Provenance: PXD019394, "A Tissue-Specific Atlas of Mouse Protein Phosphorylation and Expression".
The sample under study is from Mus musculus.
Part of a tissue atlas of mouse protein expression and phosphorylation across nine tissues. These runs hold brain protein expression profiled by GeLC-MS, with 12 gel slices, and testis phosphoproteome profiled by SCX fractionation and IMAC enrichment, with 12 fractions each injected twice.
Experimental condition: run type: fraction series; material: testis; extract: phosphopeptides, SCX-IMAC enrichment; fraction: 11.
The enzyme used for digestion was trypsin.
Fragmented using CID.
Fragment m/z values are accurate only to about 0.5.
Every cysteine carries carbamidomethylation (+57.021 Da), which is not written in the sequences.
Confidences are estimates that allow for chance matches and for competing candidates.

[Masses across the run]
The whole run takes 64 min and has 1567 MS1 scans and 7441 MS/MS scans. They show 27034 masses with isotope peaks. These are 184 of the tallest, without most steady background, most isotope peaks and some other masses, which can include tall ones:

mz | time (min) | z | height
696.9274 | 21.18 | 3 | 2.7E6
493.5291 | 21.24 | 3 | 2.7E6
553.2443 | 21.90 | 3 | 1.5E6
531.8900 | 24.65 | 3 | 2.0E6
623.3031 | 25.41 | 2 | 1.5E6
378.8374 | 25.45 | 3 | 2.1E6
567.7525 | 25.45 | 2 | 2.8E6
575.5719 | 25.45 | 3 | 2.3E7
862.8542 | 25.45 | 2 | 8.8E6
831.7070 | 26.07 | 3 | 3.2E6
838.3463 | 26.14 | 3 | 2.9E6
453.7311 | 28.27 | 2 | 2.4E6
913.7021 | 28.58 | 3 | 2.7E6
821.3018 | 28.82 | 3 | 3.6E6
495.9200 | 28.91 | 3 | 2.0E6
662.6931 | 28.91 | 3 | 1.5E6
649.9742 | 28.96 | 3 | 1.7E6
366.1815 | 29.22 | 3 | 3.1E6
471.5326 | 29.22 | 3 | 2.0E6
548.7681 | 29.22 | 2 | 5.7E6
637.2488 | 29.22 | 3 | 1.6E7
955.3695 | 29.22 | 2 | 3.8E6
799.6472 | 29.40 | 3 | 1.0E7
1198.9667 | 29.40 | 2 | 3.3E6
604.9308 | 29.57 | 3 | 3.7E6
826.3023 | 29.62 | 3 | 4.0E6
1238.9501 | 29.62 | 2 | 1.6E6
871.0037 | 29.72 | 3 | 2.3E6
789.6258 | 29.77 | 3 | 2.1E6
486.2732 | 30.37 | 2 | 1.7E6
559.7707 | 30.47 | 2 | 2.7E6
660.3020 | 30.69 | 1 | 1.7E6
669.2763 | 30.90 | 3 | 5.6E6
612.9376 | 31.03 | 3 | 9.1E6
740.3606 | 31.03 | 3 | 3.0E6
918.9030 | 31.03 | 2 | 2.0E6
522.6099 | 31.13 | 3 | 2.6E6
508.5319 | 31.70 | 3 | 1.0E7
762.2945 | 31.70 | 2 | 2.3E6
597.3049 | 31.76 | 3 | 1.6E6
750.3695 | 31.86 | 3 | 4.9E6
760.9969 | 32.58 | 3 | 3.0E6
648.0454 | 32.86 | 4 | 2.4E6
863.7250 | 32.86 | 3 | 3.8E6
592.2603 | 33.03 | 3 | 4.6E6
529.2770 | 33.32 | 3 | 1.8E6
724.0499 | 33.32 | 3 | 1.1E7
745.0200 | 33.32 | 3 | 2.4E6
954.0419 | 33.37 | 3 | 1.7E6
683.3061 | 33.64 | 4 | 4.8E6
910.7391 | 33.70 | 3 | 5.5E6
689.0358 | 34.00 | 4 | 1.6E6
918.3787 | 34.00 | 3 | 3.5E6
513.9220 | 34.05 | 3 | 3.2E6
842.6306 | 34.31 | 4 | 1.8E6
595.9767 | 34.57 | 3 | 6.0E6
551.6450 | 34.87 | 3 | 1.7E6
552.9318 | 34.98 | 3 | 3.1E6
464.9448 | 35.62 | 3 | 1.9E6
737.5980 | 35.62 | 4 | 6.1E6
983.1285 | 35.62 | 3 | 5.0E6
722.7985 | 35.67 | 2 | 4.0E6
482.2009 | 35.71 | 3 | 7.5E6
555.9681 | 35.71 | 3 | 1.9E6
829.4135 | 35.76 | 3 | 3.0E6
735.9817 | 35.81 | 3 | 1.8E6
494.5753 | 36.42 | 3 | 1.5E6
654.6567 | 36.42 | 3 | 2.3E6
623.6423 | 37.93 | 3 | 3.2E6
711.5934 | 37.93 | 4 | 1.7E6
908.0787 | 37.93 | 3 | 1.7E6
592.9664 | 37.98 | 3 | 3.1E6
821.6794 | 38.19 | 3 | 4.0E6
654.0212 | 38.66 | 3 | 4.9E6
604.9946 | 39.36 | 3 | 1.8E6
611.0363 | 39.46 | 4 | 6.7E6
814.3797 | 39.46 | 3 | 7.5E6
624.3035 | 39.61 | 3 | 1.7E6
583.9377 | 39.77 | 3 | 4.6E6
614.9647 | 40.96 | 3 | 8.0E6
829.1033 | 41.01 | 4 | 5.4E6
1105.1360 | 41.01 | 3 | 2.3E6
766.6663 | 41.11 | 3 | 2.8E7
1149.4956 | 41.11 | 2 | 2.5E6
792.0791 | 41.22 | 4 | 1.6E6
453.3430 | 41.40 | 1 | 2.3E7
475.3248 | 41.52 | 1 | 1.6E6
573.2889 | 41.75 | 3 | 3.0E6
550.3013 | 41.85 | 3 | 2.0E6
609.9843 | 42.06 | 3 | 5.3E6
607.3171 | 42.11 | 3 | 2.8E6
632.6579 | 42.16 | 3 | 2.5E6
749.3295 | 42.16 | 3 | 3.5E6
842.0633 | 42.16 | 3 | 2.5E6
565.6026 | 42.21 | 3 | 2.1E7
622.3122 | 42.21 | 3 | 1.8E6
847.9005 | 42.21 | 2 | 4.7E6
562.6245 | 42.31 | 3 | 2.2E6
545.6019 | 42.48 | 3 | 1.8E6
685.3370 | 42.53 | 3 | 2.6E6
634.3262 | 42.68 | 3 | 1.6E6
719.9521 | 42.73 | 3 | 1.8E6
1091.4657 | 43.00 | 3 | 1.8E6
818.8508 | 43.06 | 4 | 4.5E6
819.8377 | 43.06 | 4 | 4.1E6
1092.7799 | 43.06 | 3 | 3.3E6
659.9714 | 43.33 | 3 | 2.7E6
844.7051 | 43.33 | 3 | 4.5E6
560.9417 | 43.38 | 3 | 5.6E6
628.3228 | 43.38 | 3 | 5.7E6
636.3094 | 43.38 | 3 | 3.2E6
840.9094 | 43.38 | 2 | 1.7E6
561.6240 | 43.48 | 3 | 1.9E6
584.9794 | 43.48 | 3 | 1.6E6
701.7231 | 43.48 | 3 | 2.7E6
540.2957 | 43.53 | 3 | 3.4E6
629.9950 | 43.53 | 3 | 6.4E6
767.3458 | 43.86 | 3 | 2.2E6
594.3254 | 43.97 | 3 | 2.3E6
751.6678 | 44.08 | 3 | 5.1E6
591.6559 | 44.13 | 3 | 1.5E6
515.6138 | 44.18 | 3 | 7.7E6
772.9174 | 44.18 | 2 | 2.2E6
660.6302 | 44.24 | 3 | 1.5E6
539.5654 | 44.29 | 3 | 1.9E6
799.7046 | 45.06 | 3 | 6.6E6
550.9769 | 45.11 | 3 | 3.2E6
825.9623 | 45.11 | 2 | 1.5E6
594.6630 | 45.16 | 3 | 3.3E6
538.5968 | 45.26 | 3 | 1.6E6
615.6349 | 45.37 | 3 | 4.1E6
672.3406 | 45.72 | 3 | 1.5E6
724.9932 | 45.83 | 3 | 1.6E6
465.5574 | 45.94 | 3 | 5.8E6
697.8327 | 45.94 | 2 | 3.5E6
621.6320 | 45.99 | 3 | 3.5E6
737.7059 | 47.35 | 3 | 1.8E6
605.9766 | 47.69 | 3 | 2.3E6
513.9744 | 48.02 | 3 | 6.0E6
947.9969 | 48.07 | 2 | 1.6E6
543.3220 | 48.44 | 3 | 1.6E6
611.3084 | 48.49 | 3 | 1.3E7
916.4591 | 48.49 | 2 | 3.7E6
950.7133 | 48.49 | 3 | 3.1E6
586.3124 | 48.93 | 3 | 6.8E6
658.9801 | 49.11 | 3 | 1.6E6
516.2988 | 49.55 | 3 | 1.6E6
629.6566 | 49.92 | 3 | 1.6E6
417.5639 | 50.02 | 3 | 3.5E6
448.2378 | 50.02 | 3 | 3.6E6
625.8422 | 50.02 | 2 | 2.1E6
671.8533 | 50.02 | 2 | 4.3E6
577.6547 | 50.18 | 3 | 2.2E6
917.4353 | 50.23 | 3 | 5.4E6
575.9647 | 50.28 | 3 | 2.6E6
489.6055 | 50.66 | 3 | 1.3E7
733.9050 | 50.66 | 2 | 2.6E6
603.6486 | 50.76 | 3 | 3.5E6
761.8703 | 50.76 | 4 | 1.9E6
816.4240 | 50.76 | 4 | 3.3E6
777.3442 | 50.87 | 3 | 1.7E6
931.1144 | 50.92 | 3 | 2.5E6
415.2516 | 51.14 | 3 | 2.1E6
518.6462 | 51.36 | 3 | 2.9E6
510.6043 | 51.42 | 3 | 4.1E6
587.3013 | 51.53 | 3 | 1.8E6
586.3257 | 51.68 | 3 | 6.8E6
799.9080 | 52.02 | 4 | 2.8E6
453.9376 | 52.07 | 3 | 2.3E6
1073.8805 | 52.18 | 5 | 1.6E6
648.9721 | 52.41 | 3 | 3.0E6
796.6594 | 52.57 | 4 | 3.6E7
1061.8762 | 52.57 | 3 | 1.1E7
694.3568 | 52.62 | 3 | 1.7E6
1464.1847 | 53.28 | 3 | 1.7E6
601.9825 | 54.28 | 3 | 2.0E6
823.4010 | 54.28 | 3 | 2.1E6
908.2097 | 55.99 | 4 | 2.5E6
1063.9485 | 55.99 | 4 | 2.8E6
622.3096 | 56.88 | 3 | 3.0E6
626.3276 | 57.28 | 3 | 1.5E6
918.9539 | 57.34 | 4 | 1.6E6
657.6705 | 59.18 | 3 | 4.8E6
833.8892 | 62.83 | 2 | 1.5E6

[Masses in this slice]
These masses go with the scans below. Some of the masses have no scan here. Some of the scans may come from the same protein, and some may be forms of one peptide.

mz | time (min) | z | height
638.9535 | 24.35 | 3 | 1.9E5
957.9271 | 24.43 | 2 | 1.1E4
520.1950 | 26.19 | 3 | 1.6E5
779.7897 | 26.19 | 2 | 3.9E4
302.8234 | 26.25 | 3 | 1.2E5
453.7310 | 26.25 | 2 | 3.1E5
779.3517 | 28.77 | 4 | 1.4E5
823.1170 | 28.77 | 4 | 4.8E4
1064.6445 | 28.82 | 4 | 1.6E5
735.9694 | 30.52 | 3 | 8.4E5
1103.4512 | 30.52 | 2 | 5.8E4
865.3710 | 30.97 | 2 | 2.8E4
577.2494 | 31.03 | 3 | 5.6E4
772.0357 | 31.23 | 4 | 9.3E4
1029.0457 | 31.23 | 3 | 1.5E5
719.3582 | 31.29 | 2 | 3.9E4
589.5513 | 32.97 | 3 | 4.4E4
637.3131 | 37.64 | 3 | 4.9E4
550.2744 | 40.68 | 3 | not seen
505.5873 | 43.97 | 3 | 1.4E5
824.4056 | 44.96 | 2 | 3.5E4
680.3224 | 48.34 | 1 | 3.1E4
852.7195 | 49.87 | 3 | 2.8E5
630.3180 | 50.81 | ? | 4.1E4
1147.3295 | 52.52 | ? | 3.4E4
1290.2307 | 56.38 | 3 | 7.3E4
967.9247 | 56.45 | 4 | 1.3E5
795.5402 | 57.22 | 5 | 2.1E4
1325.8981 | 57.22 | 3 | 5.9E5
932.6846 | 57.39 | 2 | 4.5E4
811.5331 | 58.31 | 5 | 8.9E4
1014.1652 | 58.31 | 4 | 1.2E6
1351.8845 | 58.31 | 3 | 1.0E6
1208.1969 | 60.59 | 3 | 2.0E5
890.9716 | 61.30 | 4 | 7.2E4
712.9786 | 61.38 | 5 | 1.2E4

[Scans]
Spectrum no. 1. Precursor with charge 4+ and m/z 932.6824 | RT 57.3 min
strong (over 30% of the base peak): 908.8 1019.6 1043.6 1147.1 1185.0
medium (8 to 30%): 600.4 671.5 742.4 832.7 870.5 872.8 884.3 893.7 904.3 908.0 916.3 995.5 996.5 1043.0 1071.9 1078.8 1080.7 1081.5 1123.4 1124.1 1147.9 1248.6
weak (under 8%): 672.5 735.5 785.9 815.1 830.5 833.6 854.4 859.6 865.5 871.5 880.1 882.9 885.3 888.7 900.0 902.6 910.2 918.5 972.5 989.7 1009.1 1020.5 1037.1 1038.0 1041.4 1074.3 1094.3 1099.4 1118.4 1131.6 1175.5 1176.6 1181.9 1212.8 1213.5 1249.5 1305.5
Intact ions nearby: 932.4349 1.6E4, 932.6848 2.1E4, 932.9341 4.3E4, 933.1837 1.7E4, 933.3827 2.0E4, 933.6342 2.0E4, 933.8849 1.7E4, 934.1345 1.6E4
Annotation: none
Sequence: no confident match

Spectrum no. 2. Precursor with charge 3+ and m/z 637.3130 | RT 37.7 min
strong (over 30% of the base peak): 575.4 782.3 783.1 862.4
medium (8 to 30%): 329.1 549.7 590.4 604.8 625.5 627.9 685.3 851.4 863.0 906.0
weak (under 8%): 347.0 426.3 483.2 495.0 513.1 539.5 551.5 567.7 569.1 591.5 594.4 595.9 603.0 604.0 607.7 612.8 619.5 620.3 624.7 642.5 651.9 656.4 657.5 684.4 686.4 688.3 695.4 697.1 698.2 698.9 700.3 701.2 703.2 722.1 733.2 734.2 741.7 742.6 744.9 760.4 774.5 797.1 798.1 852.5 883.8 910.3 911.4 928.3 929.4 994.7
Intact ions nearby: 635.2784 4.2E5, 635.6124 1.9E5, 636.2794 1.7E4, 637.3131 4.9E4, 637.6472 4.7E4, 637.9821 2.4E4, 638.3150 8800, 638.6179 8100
Annotation: b3-H2O+ = 329.1; y15+++ = 575.4; y11++ or y16+++ = 604.8; y5+ = 625.5; b6-H2O+ = 685.3; b6+ = 703.2; y14++ = 782.3; y7+ = 851.4; y7+ 13C = 852.5; y15++ = 862.4; y16++ = 906.0
Sequence: VSCPVCGVSIPENHINK
Conf.: firm, 99%
Close rivals: -
From: E3 ubiquitin-protein ligase RAD18 (Rad18, Q9QXK2)

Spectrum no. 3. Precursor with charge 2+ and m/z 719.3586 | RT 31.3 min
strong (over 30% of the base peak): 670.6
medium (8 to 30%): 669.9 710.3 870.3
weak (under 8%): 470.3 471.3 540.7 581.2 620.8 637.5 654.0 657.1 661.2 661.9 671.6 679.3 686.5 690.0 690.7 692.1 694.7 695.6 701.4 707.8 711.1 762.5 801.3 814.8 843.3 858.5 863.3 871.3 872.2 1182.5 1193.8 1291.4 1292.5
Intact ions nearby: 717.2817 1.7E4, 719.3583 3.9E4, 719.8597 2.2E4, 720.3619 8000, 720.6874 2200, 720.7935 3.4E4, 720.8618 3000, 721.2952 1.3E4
Annotation: y4+ = 470.3; y4+ 13C = 471.3; precursor-H3PO4++ = 670.6; precursor-H2O++ = 710.3; b9+ = 801.3; b10-H3PO4+ = 870.3; b10-H3PO4+ 13C = 871.3; b13+ = 1291.4; b13+ 13C = 1292.5
Sequence: RVAGGSGSES[+79.9663]PLLK
Conf.: fair, 75%
Close rivals: RVAGGS[+79.9663]GSESPLLK [speculative, 10%]; RVAGGSGS[+79.9663]ESPLLK [speculative, 5%]
The site of the modification is ambiguous.
From: Phosphatidylserine synthase 2 (Ptdss2, Q9Z1X2)

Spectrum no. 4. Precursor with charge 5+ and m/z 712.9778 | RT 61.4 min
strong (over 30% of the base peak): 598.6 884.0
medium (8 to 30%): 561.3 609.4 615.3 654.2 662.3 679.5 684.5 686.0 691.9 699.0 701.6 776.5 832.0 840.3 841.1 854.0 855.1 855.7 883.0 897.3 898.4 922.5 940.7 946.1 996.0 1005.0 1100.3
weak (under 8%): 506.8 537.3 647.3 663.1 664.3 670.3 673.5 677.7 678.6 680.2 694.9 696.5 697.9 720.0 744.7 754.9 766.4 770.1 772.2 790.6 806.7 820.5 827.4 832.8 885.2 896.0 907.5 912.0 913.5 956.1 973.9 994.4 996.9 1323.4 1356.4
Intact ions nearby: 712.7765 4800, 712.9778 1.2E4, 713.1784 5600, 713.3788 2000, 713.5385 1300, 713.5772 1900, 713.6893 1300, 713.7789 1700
Annotation: b12++ = 615.3; y11++ = 662.3; y12++ = 720.0; y13++ = 776.5; b16-H2O++ = 832.0; b16++ = 841.1; y23+++ = 883.0; y15++ = 884.0; y16++ = 940.7; b19++ = 1005.0
Sequence: AAMEALVVEVSKQPNIISQLDPVNEHMLNTIR at M+1
Conf.: good, 90%
Close rivals: -
From: ATP-dependent RNA helicase A (Dhx9, O70133)

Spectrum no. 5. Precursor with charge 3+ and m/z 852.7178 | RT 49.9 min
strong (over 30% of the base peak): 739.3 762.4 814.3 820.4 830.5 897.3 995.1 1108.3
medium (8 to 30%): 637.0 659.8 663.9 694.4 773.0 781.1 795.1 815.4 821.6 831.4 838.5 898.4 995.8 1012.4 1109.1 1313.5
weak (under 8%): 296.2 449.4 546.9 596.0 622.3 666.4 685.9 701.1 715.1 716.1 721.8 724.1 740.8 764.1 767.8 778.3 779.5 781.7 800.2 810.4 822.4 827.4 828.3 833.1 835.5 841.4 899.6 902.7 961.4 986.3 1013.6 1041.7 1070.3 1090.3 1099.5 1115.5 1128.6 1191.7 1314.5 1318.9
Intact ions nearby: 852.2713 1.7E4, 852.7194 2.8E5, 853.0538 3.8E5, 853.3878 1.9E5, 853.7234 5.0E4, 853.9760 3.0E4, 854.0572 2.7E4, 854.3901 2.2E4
Annotation: b11++ = 622.3; y5+ or a6+ = 637.0; y16+++ = 663.9; b12-H3PO4++ = 666.4; y18+++ = 739.3; b7+ = 764.1; b13++ = 773.0; b14-H3PO4++ = 781.1; y6+ = 800.2; precursor-H3PO4+++ = 820.4; b14-H2O++ or b14-NH3++ = 821.6; b14++ = 830.5; y7+ = 897.3; y7+ 13C = 898.4; y16++ = 995.1; y8+ = 1012.4; y8+ 13C = 1013.6; y18++ = 1108.3; b10+ = 1115.5; y10+ = 1313.5; y10+ 13C = 1314.5
Sequence: SSS[+79.9663]PEPVTHLKWDDPYYDIAR
Conf.: tentative, 55%
Close rivals: S[+79.9663]SSPEPVTHLKWDDPYYDIAR [speculative, 30%]; SS[+79.9663]SPEPVTHLKWDDPYYDIAR [speculative, 10%]
The site of the modification is ambiguous.
From: Rho GTPase-activating protein 1 (Arhgap1, Q5FWK3)

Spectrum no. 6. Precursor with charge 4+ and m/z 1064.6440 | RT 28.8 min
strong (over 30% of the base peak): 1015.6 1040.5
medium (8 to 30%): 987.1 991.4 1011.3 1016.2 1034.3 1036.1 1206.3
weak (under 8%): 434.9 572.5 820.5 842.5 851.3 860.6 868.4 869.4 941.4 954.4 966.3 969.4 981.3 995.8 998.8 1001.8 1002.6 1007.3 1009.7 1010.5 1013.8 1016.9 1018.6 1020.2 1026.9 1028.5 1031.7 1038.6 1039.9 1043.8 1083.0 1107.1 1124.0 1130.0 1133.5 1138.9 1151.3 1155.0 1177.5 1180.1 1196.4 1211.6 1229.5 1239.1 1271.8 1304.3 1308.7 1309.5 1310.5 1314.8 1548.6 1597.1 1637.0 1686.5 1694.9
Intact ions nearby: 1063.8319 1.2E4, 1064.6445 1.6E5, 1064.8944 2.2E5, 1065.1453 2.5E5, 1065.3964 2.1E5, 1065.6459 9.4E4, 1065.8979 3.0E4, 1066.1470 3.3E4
Annotation: none
Sequence: no confident match

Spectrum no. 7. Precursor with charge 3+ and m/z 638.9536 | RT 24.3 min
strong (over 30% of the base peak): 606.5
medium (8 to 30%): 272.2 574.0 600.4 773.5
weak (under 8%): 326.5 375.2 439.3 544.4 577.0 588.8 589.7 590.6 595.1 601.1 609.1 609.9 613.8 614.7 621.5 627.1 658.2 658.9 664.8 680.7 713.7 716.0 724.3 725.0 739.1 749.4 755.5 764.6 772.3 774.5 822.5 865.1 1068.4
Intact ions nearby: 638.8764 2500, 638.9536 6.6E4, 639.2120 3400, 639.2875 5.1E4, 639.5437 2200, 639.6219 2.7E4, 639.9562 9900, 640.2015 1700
Annotation: y2+ = 272.2; y6++ = 375.2; b6+ = 600.4; precursor-H3PO4+++ = 606.5; y11-H3PO4++ = 609.1; b15-H3PO4++ = 773.5; y15++ = 865.1
Sequence: SVGKVEPSSQS[+79.9663]PGRS[+79.9663]PR
Conf.: tentative, 55%
Close rivals: SVGKVEPS[+79.9663]SQSPGRS[+79.9663]PR [speculative, 25%]; SVGKVEPSS[+79.9663]QSPGRS[+79.9663]PR [speculative, 15%]
The site of the modification is ambiguous.
From: ELKS/Rab6-interacting/CAST family member 1 (Erc1, Q99MI1)

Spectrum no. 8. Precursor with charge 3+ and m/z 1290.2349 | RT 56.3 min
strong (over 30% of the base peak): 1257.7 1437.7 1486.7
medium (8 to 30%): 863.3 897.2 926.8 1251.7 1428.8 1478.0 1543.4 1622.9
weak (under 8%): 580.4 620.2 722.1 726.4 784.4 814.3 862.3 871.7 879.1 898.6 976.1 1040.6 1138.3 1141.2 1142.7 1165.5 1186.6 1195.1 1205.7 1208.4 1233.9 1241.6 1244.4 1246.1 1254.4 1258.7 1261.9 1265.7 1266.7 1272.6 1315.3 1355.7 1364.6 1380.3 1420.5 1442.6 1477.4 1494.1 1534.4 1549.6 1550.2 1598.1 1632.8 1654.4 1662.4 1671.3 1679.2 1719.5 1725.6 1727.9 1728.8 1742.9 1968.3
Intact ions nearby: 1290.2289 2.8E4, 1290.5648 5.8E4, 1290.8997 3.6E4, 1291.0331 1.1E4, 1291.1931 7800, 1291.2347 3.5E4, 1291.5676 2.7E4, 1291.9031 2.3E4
Annotation: y14++ = 863.3; b9+ = 897.2; b11+ = 1141.2; y19++ = 1186.6; b12+ = 1254.4; precursor-H3PO4+++ = 1257.7; y22-H3PO4++ = 1315.3; y23-H2O++ = 1428.8; y23++ or y24-H3PO4++ = 1437.7; y12+ = 1442.6; y24-NH3++ or y24-H2O++ = 1478.0; y24++ = 1486.7; y25-H3PO4++ = 1494.1; y25++ = 1543.4; y27-H3PO4++ = 1622.9; y28-H3PO4++ = 1679.2; y28++ = 1727.9
Sequence: LGGSVLEQIPFLQNCEDEDS[+79.9663]DEDDELDSVQHKK
Conf.: good, 85%
Close rivals: -
From: Striatin-4 (Strn4, P58404)

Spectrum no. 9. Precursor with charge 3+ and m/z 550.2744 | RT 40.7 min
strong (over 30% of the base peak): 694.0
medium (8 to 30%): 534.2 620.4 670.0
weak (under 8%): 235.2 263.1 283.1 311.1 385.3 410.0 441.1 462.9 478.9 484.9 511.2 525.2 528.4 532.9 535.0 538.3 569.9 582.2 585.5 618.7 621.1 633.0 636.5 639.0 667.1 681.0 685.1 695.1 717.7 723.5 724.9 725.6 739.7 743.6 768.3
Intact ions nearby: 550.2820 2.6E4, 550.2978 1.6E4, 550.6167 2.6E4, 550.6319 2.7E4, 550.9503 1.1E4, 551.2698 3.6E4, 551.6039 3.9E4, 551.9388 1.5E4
Annotation: b8++ = 462.9; y11-H3PO4++ = 534.2; b5+ = 585.5; y7+ = 725.6
Sequence: QQKVTTAS[+79.9663]GHKSSLP
Conf.: speculative, 15%
Close rivals: QQKVTT[+79.9663]ASGHKSSLP [speculative, 15%]; QQKVTTASGHKS[+79.9663]SLP [speculative, 5%]
The site of the modification is ambiguous.
From: Isoform 2 of Unconventional myosin-Ih (Myo1h, Q9D6A1-2), if the peptide is right

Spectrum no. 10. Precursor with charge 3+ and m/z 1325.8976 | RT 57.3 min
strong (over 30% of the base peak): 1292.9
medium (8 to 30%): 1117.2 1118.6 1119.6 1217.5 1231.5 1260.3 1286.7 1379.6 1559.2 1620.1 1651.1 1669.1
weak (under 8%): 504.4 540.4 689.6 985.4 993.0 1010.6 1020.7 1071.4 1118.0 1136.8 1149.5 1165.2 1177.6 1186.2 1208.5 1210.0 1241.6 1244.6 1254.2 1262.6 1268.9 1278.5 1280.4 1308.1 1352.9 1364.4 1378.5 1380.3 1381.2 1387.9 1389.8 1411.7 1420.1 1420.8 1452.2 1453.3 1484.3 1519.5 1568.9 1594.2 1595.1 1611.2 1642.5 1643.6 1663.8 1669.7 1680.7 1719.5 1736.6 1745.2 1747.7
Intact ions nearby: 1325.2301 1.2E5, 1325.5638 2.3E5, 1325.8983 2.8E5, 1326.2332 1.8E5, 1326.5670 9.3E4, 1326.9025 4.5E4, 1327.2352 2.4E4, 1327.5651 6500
Annotation: y5+ = 540.4; b10+ = 1217.5; b21++ = 1241.6; precursor-H3PO4+++ = 1292.9; b11+ = 1364.4; b24-H3PO4++ = 1380.3; y25-H3PO4++ = 1387.9; y26-H3PO4++ = 1452.2; y29-H3PO4++ = 1651.1; b29-H3PO4++ = 1669.1; b15+ = 1736.6
Sequence: FTVDLDS[+79.9663]DEDFSGLDEKDEDEDFLPLDAT[+79.9663]PPKAK at M+2
Conf.: tentative, 60%
Close rivals: FT[+79.9663]VDLDSDEDFSGLDEKDEDEDFLPLDAT[+79.9663]PPKAK at M+2 [speculative, 20%]
The site of the modification is ambiguous.
From: DNA topoisomerase 2-alpha (Top2a, Q01320), if the peptide is right

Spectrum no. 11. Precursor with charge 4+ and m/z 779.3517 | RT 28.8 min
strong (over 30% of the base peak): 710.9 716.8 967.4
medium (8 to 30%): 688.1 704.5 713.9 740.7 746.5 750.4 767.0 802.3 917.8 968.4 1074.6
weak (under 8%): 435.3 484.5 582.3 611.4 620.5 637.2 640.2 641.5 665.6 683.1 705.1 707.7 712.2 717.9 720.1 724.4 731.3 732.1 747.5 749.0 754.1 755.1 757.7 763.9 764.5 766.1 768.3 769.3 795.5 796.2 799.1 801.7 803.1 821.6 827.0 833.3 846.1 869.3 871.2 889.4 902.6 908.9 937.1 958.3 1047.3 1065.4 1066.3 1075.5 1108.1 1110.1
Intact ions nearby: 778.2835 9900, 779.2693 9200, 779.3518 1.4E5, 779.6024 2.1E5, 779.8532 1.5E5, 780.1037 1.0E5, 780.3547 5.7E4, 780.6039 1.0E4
Annotation: b9-H3PO4++ = 435.3; b13-H3PO4++ = 620.5; y13++ = 688.1; y22-H2O+++ = 710.9; y22+++ = 716.8; y23+++ = 740.7; y15++ = 767.0; y16++ = 802.3; y18++ = 889.4; y19++ = 917.8; b9+ = 967.4; y22++ = 1074.6
Sequence: KLSSSES[+79.9663]PAPDTGSSAASGEADTSRPGTQQK
Conf.: speculative, 25%
Close rivals: KLS[+79.9663]SSESPAPDTGSSAASGEADTSRPGTQQK [speculative, 25%]; KLSS[+79.9663]SESPAPDTGSSAASGEADTSRPGTQQK [speculative, 25%]; KLSSS[+79.9663]ESPAPDTGSSAASGEADTSRPGTQQK [speculative, 15%]
The site of the modification is ambiguous.
From: Kinesin-like protein KIF21A (Kif21a, Q9QXL2)

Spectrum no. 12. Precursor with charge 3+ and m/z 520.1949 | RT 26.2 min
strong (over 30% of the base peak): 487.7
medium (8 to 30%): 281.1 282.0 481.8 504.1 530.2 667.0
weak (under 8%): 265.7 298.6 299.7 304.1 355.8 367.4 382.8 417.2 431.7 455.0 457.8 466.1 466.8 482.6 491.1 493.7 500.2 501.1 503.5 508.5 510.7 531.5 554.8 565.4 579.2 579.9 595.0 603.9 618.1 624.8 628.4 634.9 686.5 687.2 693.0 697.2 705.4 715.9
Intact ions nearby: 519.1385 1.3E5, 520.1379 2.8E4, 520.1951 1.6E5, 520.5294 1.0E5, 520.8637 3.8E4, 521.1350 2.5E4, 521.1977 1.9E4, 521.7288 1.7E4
Annotation: y2+ = 304.1; b7++ = 431.7; b8-H3PO4++ = 466.1; precursor-H3PO4+++ = 487.7; y8++ = 510.7; y4+ = 530.2; y9++ = 603.9; b10++ = 628.4; y11-H3PO4++ = 667.0; y11++ = 715.9
Sequence: KGS[+79.9663]WGHES[+79.9663]PEER
Conf.: firm, 99%
Close rivals: -
From: G patch domain-containing protein 8 (Gpatch8, A2A6A1)

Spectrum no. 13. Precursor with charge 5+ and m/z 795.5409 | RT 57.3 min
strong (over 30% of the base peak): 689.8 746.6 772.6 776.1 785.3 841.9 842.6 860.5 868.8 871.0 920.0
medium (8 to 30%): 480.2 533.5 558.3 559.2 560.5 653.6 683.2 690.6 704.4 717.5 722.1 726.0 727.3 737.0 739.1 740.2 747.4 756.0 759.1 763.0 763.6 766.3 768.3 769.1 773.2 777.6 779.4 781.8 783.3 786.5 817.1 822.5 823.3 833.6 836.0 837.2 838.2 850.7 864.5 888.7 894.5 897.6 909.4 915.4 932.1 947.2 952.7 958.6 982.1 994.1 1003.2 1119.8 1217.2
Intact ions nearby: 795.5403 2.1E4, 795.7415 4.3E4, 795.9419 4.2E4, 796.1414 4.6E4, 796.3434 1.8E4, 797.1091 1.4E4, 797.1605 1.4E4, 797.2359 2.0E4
Annotation: b5-H2O+ = 558.3; precursor-H3PO4^5 = 776.1; y20+++ = 785.3; y22+++ = 841.9; y15++ or b15++ = 868.8; y23+++ = 871.0; y24+++ = 920.0; y19++ or b19++ = 1119.8
Sequence: FTVDLDS[+79.9663]DEDFSGLDEKDEDEDFLPLDAT[+79.9663]PPKAK
Conf.: tentative, 45%
Close rivals: FT[+79.9663]VDLDSDEDFSGLDEKDEDEDFLPLDAT[+79.9663]PPKAK [speculative, 25%]; FTVDLDSDEDFS[+79.9663]GLDEKDEDEDFLPLDAT[+79.9663]PPKAK [speculative, 10%]
The site of the modification is ambiguous.
From: DNA topoisomerase 2-alpha (Top2a, Q01320)

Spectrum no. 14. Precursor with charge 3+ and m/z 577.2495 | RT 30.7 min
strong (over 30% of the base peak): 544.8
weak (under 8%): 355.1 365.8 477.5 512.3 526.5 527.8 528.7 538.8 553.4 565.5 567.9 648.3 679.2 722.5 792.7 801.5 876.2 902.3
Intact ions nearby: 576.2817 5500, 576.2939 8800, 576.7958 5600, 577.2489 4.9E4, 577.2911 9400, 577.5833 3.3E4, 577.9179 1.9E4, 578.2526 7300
Annotation: y6++ = 365.8; y9++ = 526.5; precursor-H3PO4+++ = 544.8; b8-H3PO4+ = 902.3
Sequence: [-17.0265]-QRS[+79.9663]PFPGS[+79.9663]PEQTKK
Conf.: good, 85%
Close rivals: -
From: tRNA (guanine-N(7)-)-methyltransferase non-catalytic subunit WDR4 (Wdr4, Q9EP82)

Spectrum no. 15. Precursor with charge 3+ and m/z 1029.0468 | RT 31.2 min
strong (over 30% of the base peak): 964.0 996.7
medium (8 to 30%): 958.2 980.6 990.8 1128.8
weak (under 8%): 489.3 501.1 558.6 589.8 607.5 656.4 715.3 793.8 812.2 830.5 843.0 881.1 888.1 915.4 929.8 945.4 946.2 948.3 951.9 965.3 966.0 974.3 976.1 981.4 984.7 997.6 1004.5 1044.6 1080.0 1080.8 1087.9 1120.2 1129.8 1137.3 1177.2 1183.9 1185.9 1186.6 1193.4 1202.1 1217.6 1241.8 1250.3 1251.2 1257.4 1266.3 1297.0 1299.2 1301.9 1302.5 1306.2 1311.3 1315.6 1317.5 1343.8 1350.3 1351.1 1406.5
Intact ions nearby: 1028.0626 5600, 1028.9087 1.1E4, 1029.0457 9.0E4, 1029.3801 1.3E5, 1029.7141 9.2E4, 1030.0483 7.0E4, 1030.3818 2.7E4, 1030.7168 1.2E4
Annotation: y4+ = 489.3; b15++ = 830.5; b17++ = 945.4; y24-H2O+++ = 980.6; precursor-H3PO4+++ = 996.7; b19-H3PO4++ = 1044.6; y18++ = 1128.8; y19++ = 1185.9; y10+ = 1311.3
Sequence: GAQEAEENPDADREFDDES[+79.9663]S[+79.9663]EDGEKR
Conf.: firm, 99%
Close rivals: -
From: Nuclear speckle splicing regulatory protein 1 (Nsrp1, Q5NCR9)

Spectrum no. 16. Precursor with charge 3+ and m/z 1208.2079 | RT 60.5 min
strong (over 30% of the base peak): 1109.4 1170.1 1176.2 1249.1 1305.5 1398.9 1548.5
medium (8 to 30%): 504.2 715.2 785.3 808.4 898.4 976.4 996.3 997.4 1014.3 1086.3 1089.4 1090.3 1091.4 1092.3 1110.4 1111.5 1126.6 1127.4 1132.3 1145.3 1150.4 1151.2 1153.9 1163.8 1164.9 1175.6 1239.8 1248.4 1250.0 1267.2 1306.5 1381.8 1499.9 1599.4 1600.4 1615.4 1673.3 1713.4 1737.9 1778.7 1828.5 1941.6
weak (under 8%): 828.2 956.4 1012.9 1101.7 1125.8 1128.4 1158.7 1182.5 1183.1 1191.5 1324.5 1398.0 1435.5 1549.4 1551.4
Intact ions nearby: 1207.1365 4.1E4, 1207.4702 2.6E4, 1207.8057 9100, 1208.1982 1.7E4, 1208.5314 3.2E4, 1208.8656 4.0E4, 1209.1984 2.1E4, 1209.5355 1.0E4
Annotation: none
Sequence: unassigned

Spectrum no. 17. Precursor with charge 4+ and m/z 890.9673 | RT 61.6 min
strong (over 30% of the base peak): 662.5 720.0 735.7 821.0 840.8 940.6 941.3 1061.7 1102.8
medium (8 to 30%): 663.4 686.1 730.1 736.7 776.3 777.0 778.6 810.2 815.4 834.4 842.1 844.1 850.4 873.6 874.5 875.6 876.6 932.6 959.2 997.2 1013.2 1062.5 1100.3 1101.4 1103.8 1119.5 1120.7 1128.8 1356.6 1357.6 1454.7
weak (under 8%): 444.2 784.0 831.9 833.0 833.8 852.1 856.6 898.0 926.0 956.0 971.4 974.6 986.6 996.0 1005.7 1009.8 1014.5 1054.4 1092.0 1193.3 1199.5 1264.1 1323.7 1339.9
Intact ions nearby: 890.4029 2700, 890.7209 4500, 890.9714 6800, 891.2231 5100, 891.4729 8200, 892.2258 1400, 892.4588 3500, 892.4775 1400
Annotation: y11++ = 662.5; y12++ = 720.0; y19+++ = 735.7; y20+++ = 778.6; y21+++ = 821.0; y22+++ = 850.4; b17++ = 898.0; b18-H2O++ = 932.6; y16++ = 940.6; b18++ = 941.3; y25+++ = 959.2; b19++ = 1005.7; y18++ = 1054.4; y19++ = 1102.8; b21++ = 1119.5; y11+ = 1323.7; b13+ = 1356.6; b13+ 13C = 1357.6
Sequence: AAMEALVVEVSKQPN[+0.9840]IISQLDPVNEHMLNTIR
Conf.: tentative, 40%
Close rivals: AAMEALVVEVSKQ[+0.9840]PNIISQLDPVNEHMLNTIR [speculative, 25%]
The site of the modification is ambiguous.
From: ATP-dependent RNA helicase A (Dhx9, O70133), if the peptide is right

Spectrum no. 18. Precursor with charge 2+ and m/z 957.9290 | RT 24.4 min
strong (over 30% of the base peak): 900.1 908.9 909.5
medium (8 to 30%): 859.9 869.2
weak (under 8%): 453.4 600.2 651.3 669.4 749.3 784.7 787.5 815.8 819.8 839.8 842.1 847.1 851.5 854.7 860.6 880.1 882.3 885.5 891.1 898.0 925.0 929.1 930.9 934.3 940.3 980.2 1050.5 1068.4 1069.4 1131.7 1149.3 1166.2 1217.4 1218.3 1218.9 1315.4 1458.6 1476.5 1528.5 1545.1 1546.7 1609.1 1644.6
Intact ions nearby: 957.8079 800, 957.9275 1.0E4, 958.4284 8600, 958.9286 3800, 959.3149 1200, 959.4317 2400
Annotation: b6+ = 600.2; y6-H3PO4+ = 651.3; y6+ = 749.3; y15-H3PO4++ = 815.8; precursor-H3PO4++ = 908.9; b11-H3PO4+ = 1068.4; b11-H3PO4+ 13C = 1069.4; b11+ = 1166.2; y11-H3PO4+ = 1217.4; y11+ = 1315.4; b14-H2O+ = 1458.6; b14+ = 1476.5
Sequence: SVGKVEPSSQS[+79.9663]PGRS[+79.9663]PR
Conf.: tentative, 60%
Close rivals: SVGKVEPSS[+79.9663]QSPGRS[+79.9663]PR [speculative, 20%]; SVGKVEPS[+79.9663]SQSPGRS[+79.9663]PR [speculative, 10%]
The site of the modification is ambiguous.
From: ELKS/Rab6-interacting/CAST family member 1 (Erc1, Q99MI1)

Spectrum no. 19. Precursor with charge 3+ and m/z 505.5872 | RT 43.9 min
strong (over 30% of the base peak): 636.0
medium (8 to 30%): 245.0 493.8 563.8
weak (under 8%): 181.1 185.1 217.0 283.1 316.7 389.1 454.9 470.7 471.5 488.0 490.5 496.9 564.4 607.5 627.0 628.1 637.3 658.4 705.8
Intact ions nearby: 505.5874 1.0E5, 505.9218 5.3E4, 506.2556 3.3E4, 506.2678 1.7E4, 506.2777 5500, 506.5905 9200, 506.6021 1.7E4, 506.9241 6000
Annotation: a2+ = 217.0; b2+ = 245.0; y7++ = 454.9; y8++ = 490.5; y9++ = 563.8; y11-H2O++ = 627.0; y11++ = 636.0
Sequence: DEGSFAYLTIKDR
Conf.: good, 90%
Close rivals: -
From: Damage-control phosphatase ARMT1 (Armt1, A6H630)

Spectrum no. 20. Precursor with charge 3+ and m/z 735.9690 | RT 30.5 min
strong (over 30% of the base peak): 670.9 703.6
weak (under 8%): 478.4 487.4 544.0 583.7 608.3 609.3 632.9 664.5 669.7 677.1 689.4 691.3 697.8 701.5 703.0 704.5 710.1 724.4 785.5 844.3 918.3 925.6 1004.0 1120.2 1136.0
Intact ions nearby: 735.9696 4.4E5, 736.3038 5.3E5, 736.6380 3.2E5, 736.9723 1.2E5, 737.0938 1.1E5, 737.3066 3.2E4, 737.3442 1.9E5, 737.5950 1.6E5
Annotation: y17+++ = 669.7; precursor-H3PO4+++ = 703.6
Sequence: AERGGS[+79.9663]S[+79.9663]GEELEDEEPVKK
Conf.: good, 90%
Close rivals: -
From: Hepatoma-derived growth factor-related protein 2 (Hdgfl2, Q3UMU9)

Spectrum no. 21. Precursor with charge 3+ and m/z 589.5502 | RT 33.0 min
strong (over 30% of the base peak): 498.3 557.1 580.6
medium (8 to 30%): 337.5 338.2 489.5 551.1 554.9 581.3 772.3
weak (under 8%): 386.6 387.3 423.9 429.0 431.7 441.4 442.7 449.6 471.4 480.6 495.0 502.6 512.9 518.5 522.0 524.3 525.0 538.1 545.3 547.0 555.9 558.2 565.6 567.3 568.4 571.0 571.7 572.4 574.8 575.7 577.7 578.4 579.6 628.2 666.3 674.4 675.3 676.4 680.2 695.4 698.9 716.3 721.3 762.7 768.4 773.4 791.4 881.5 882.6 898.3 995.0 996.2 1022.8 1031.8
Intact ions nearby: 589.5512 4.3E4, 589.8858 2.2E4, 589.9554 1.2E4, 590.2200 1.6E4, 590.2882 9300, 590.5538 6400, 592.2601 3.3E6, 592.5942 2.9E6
Annotation: y2+ = 338.2; y12+++ or b8-H2O++ = 489.5; b8++ = 498.3; precursor-H3PO4+++ = 557.1; b12-H3PO4++ = 666.3; y6-H3PO4+ = 674.4; y5+ = 675.3; y6+ = 772.3; y6+ 13C = 773.4
Sequence: YHGHS[+79.9663]MSDPGIS[+79.9663]YR
Conf.: tentative, 60%
Close rivals: YHGHSMS[+79.9663]DPGIS[+79.9663]YR [speculative, 25%]
The site of the modification is ambiguous.
From: Pyruvate dehydrogenase E1 component subunit alpha, testis-specific form, mitochondrial (Pdha2, P35487)

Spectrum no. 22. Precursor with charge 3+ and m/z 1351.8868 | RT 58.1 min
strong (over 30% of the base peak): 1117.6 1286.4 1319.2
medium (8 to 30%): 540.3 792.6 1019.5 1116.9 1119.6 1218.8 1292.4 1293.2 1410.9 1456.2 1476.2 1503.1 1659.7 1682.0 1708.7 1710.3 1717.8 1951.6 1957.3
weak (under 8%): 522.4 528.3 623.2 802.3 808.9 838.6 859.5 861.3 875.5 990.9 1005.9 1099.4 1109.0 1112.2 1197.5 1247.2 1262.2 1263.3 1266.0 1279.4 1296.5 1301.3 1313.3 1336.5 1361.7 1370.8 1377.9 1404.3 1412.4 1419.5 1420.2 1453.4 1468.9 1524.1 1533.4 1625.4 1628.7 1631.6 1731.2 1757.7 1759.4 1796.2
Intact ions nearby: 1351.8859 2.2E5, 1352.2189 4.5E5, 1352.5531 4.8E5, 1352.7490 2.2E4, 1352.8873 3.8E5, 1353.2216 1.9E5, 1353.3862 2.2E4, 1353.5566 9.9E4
Annotation: y5-H2O+ = 522.4; y5+ = 540.3; y7+ = 792.6; b8-H3PO4+ = 875.5; y17++ = 990.9; y10-H3PO4+ = 1019.5; y10+ = 1117.6; y19++ or b10-H3PO4+ = 1119.6; y22++ = 1262.2; precursor-H3PO4+++ = 1319.2; y12+ = 1377.9; b24-H3PO4++ = 1420.2; y28++ = 1682.0; b29-H3PO4++ = 1708.7; y30++ = 1796.2
Sequence: FTVDLDS[+79.9663]DEDFS[+79.9663]GLDEKDEDEDFLPLDAT[+79.9663]PPKAK
Conf.: good, 85%
Close rivals: -
From: DNA topoisomerase 2-alpha (Top2a, Q01320)

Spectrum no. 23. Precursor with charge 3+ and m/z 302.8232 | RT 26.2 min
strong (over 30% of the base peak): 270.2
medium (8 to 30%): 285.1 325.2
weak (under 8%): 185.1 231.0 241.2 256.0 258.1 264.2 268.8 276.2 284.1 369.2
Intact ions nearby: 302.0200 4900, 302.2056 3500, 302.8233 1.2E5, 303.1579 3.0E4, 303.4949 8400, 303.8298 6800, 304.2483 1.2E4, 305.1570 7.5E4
Annotation: b2-NH3+ = 241.2; b2+ = 258.1; precursor-H3PO4+++ = 270.2; y5++ = 325.2
Sequence: TRLS[+79.9663]PPR
Conf.: firm, 98%
Close rivals: -
From: RNA-binding protein 14 (Rbm14, Q8C2Q3)

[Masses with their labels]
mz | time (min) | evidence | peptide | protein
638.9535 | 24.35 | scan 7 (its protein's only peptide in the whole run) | SVGKVEPSSQS[+79.9663]PGRS[+79.9663]PR (site uncertain) | Erc1 (rests on one peptide)
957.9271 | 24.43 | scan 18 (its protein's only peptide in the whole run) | SVGKVEPSSQS[+79.9663]PGRS[+79.9663]PR (site uncertain) | Erc1 (rests on one peptide)
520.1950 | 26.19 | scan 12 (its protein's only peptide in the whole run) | KGS[+79.9663]WGHES[+79.9663]PEER | Gpatch8 (rests on one peptide)
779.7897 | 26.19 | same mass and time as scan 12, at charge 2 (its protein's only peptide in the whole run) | KGS[+79.9663]WGHES[+79.9663]PEER | Gpatch8 (rests on one peptide)
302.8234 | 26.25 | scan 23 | TRLS[+79.9663]PPR | Rbm14
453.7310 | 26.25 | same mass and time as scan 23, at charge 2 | TRLS[+79.9663]PPR | Rbm14
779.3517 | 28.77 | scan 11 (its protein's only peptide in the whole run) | KLSSSES[+79.9663]PAPDTGSSAASGEADTSRPGTQQK (site uncertain) | Kif21a (rests on one peptide)
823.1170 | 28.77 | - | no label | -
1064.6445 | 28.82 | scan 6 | no label | -
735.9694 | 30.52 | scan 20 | AERGGS[+79.9663]S[+79.9663]GEELEDEEPVKK | Hdgfl2
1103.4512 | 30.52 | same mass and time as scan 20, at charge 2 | AERGGS[+79.9663]S[+79.9663]GEELEDEEPVKK | Hdgfl2
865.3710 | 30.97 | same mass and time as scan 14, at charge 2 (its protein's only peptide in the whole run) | [-17.0265]-QRS[+79.9663]PFPGS[+79.9663]PEQTKK | Wdr4 (rests on one peptide)
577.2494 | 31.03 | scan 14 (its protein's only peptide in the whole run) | [-17.0265]-QRS[+79.9663]PFPGS[+79.9663]PEQTKK | Wdr4 (rests on one peptide)
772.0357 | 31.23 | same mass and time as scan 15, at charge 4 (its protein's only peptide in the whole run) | GAQEAEENPDADREFDDES[+79.9663]S[+79.9663]EDGEKR | Nsrp1 (rests on one peptide)
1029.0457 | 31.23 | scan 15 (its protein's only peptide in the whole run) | GAQEAEENPDADREFDDES[+79.9663]S[+79.9663]EDGEKR | Nsrp1 (rests on one peptide)
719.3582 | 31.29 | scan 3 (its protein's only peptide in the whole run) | RVAGGSGSES[+79.9663]PLLK (site uncertain) | Ptdss2 (rests on one peptide)
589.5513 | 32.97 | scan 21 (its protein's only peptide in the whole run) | YHGHS[+79.9663]MSDPGIS[+79.9663]YR (site uncertain) | Pdha2 (rests on one peptide)
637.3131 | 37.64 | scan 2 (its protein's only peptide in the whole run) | VSCPVCGVSIPENHINK | Rad18 (rests on one peptide)
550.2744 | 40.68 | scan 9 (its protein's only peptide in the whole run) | QQKVTTAS[+79.9663]GHKSSLP (only a guess) | Myo1h, if the peptide is right (rests on one peptide)
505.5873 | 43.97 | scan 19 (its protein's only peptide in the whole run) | DEGSFAYLTIKDR | Armt1 (rests on one peptide)
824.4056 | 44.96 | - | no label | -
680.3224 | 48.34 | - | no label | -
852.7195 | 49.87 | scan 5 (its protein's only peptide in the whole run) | SSS[+79.9663]PEPVTHLKWDDPYYDIAR (site uncertain) | Arhgap1 (rests on one peptide)
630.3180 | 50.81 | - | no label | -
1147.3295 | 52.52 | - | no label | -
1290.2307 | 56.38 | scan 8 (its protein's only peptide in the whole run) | LGGSVLEQIPFLQNCEDEDS[+79.9663]DEDDELDSVQHKK | Strn4 (rests on one peptide)
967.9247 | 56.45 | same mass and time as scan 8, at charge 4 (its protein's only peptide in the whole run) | LGGSVLEQIPFLQNCEDEDS[+79.9663]DEDDELDSVQHKK | Strn4 (rests on one peptide)
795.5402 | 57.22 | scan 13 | FTVDLDS[+79.9663]DEDFSGLDEKDEDEDFLPLDAT[+79.9663]PPKAK (site uncertain) | Top2a
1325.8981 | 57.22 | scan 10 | FTVDLDS[+79.9663]DEDFSGLDEKDEDEDFLPLDAT[+79.9663]PPKAK at M+2 (uncertain) | Top2a, if the peptide is right
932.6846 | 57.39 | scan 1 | no label | -
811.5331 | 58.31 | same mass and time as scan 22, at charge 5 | FTVDLDS[+79.9663]DEDFS[+79.9663]GLDEKDEDEDFLPLDAT[+79.9663]PPKAK | Top2a
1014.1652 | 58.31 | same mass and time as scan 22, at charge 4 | FTVDLDS[+79.9663]DEDFS[+79.9663]GLDEKDEDEDFLPLDAT[+79.9663]PPKAK | Top2a
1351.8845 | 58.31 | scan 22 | FTVDLDS[+79.9663]DEDFS[+79.9663]GLDEKDEDEDFLPLDAT[+79.9663]PPKAK | Top2a
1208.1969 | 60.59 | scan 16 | no label | -
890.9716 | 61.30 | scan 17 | AAMEALVVEVSKQPN[+0.9840]IISQLDPVNEHMLNTIR (only a guess) | Dhx9, if the peptide is right
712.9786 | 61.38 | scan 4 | AAMEALVVEVSKQPNIISQLDPVNEHMLNTIR at M+1 | Dhx9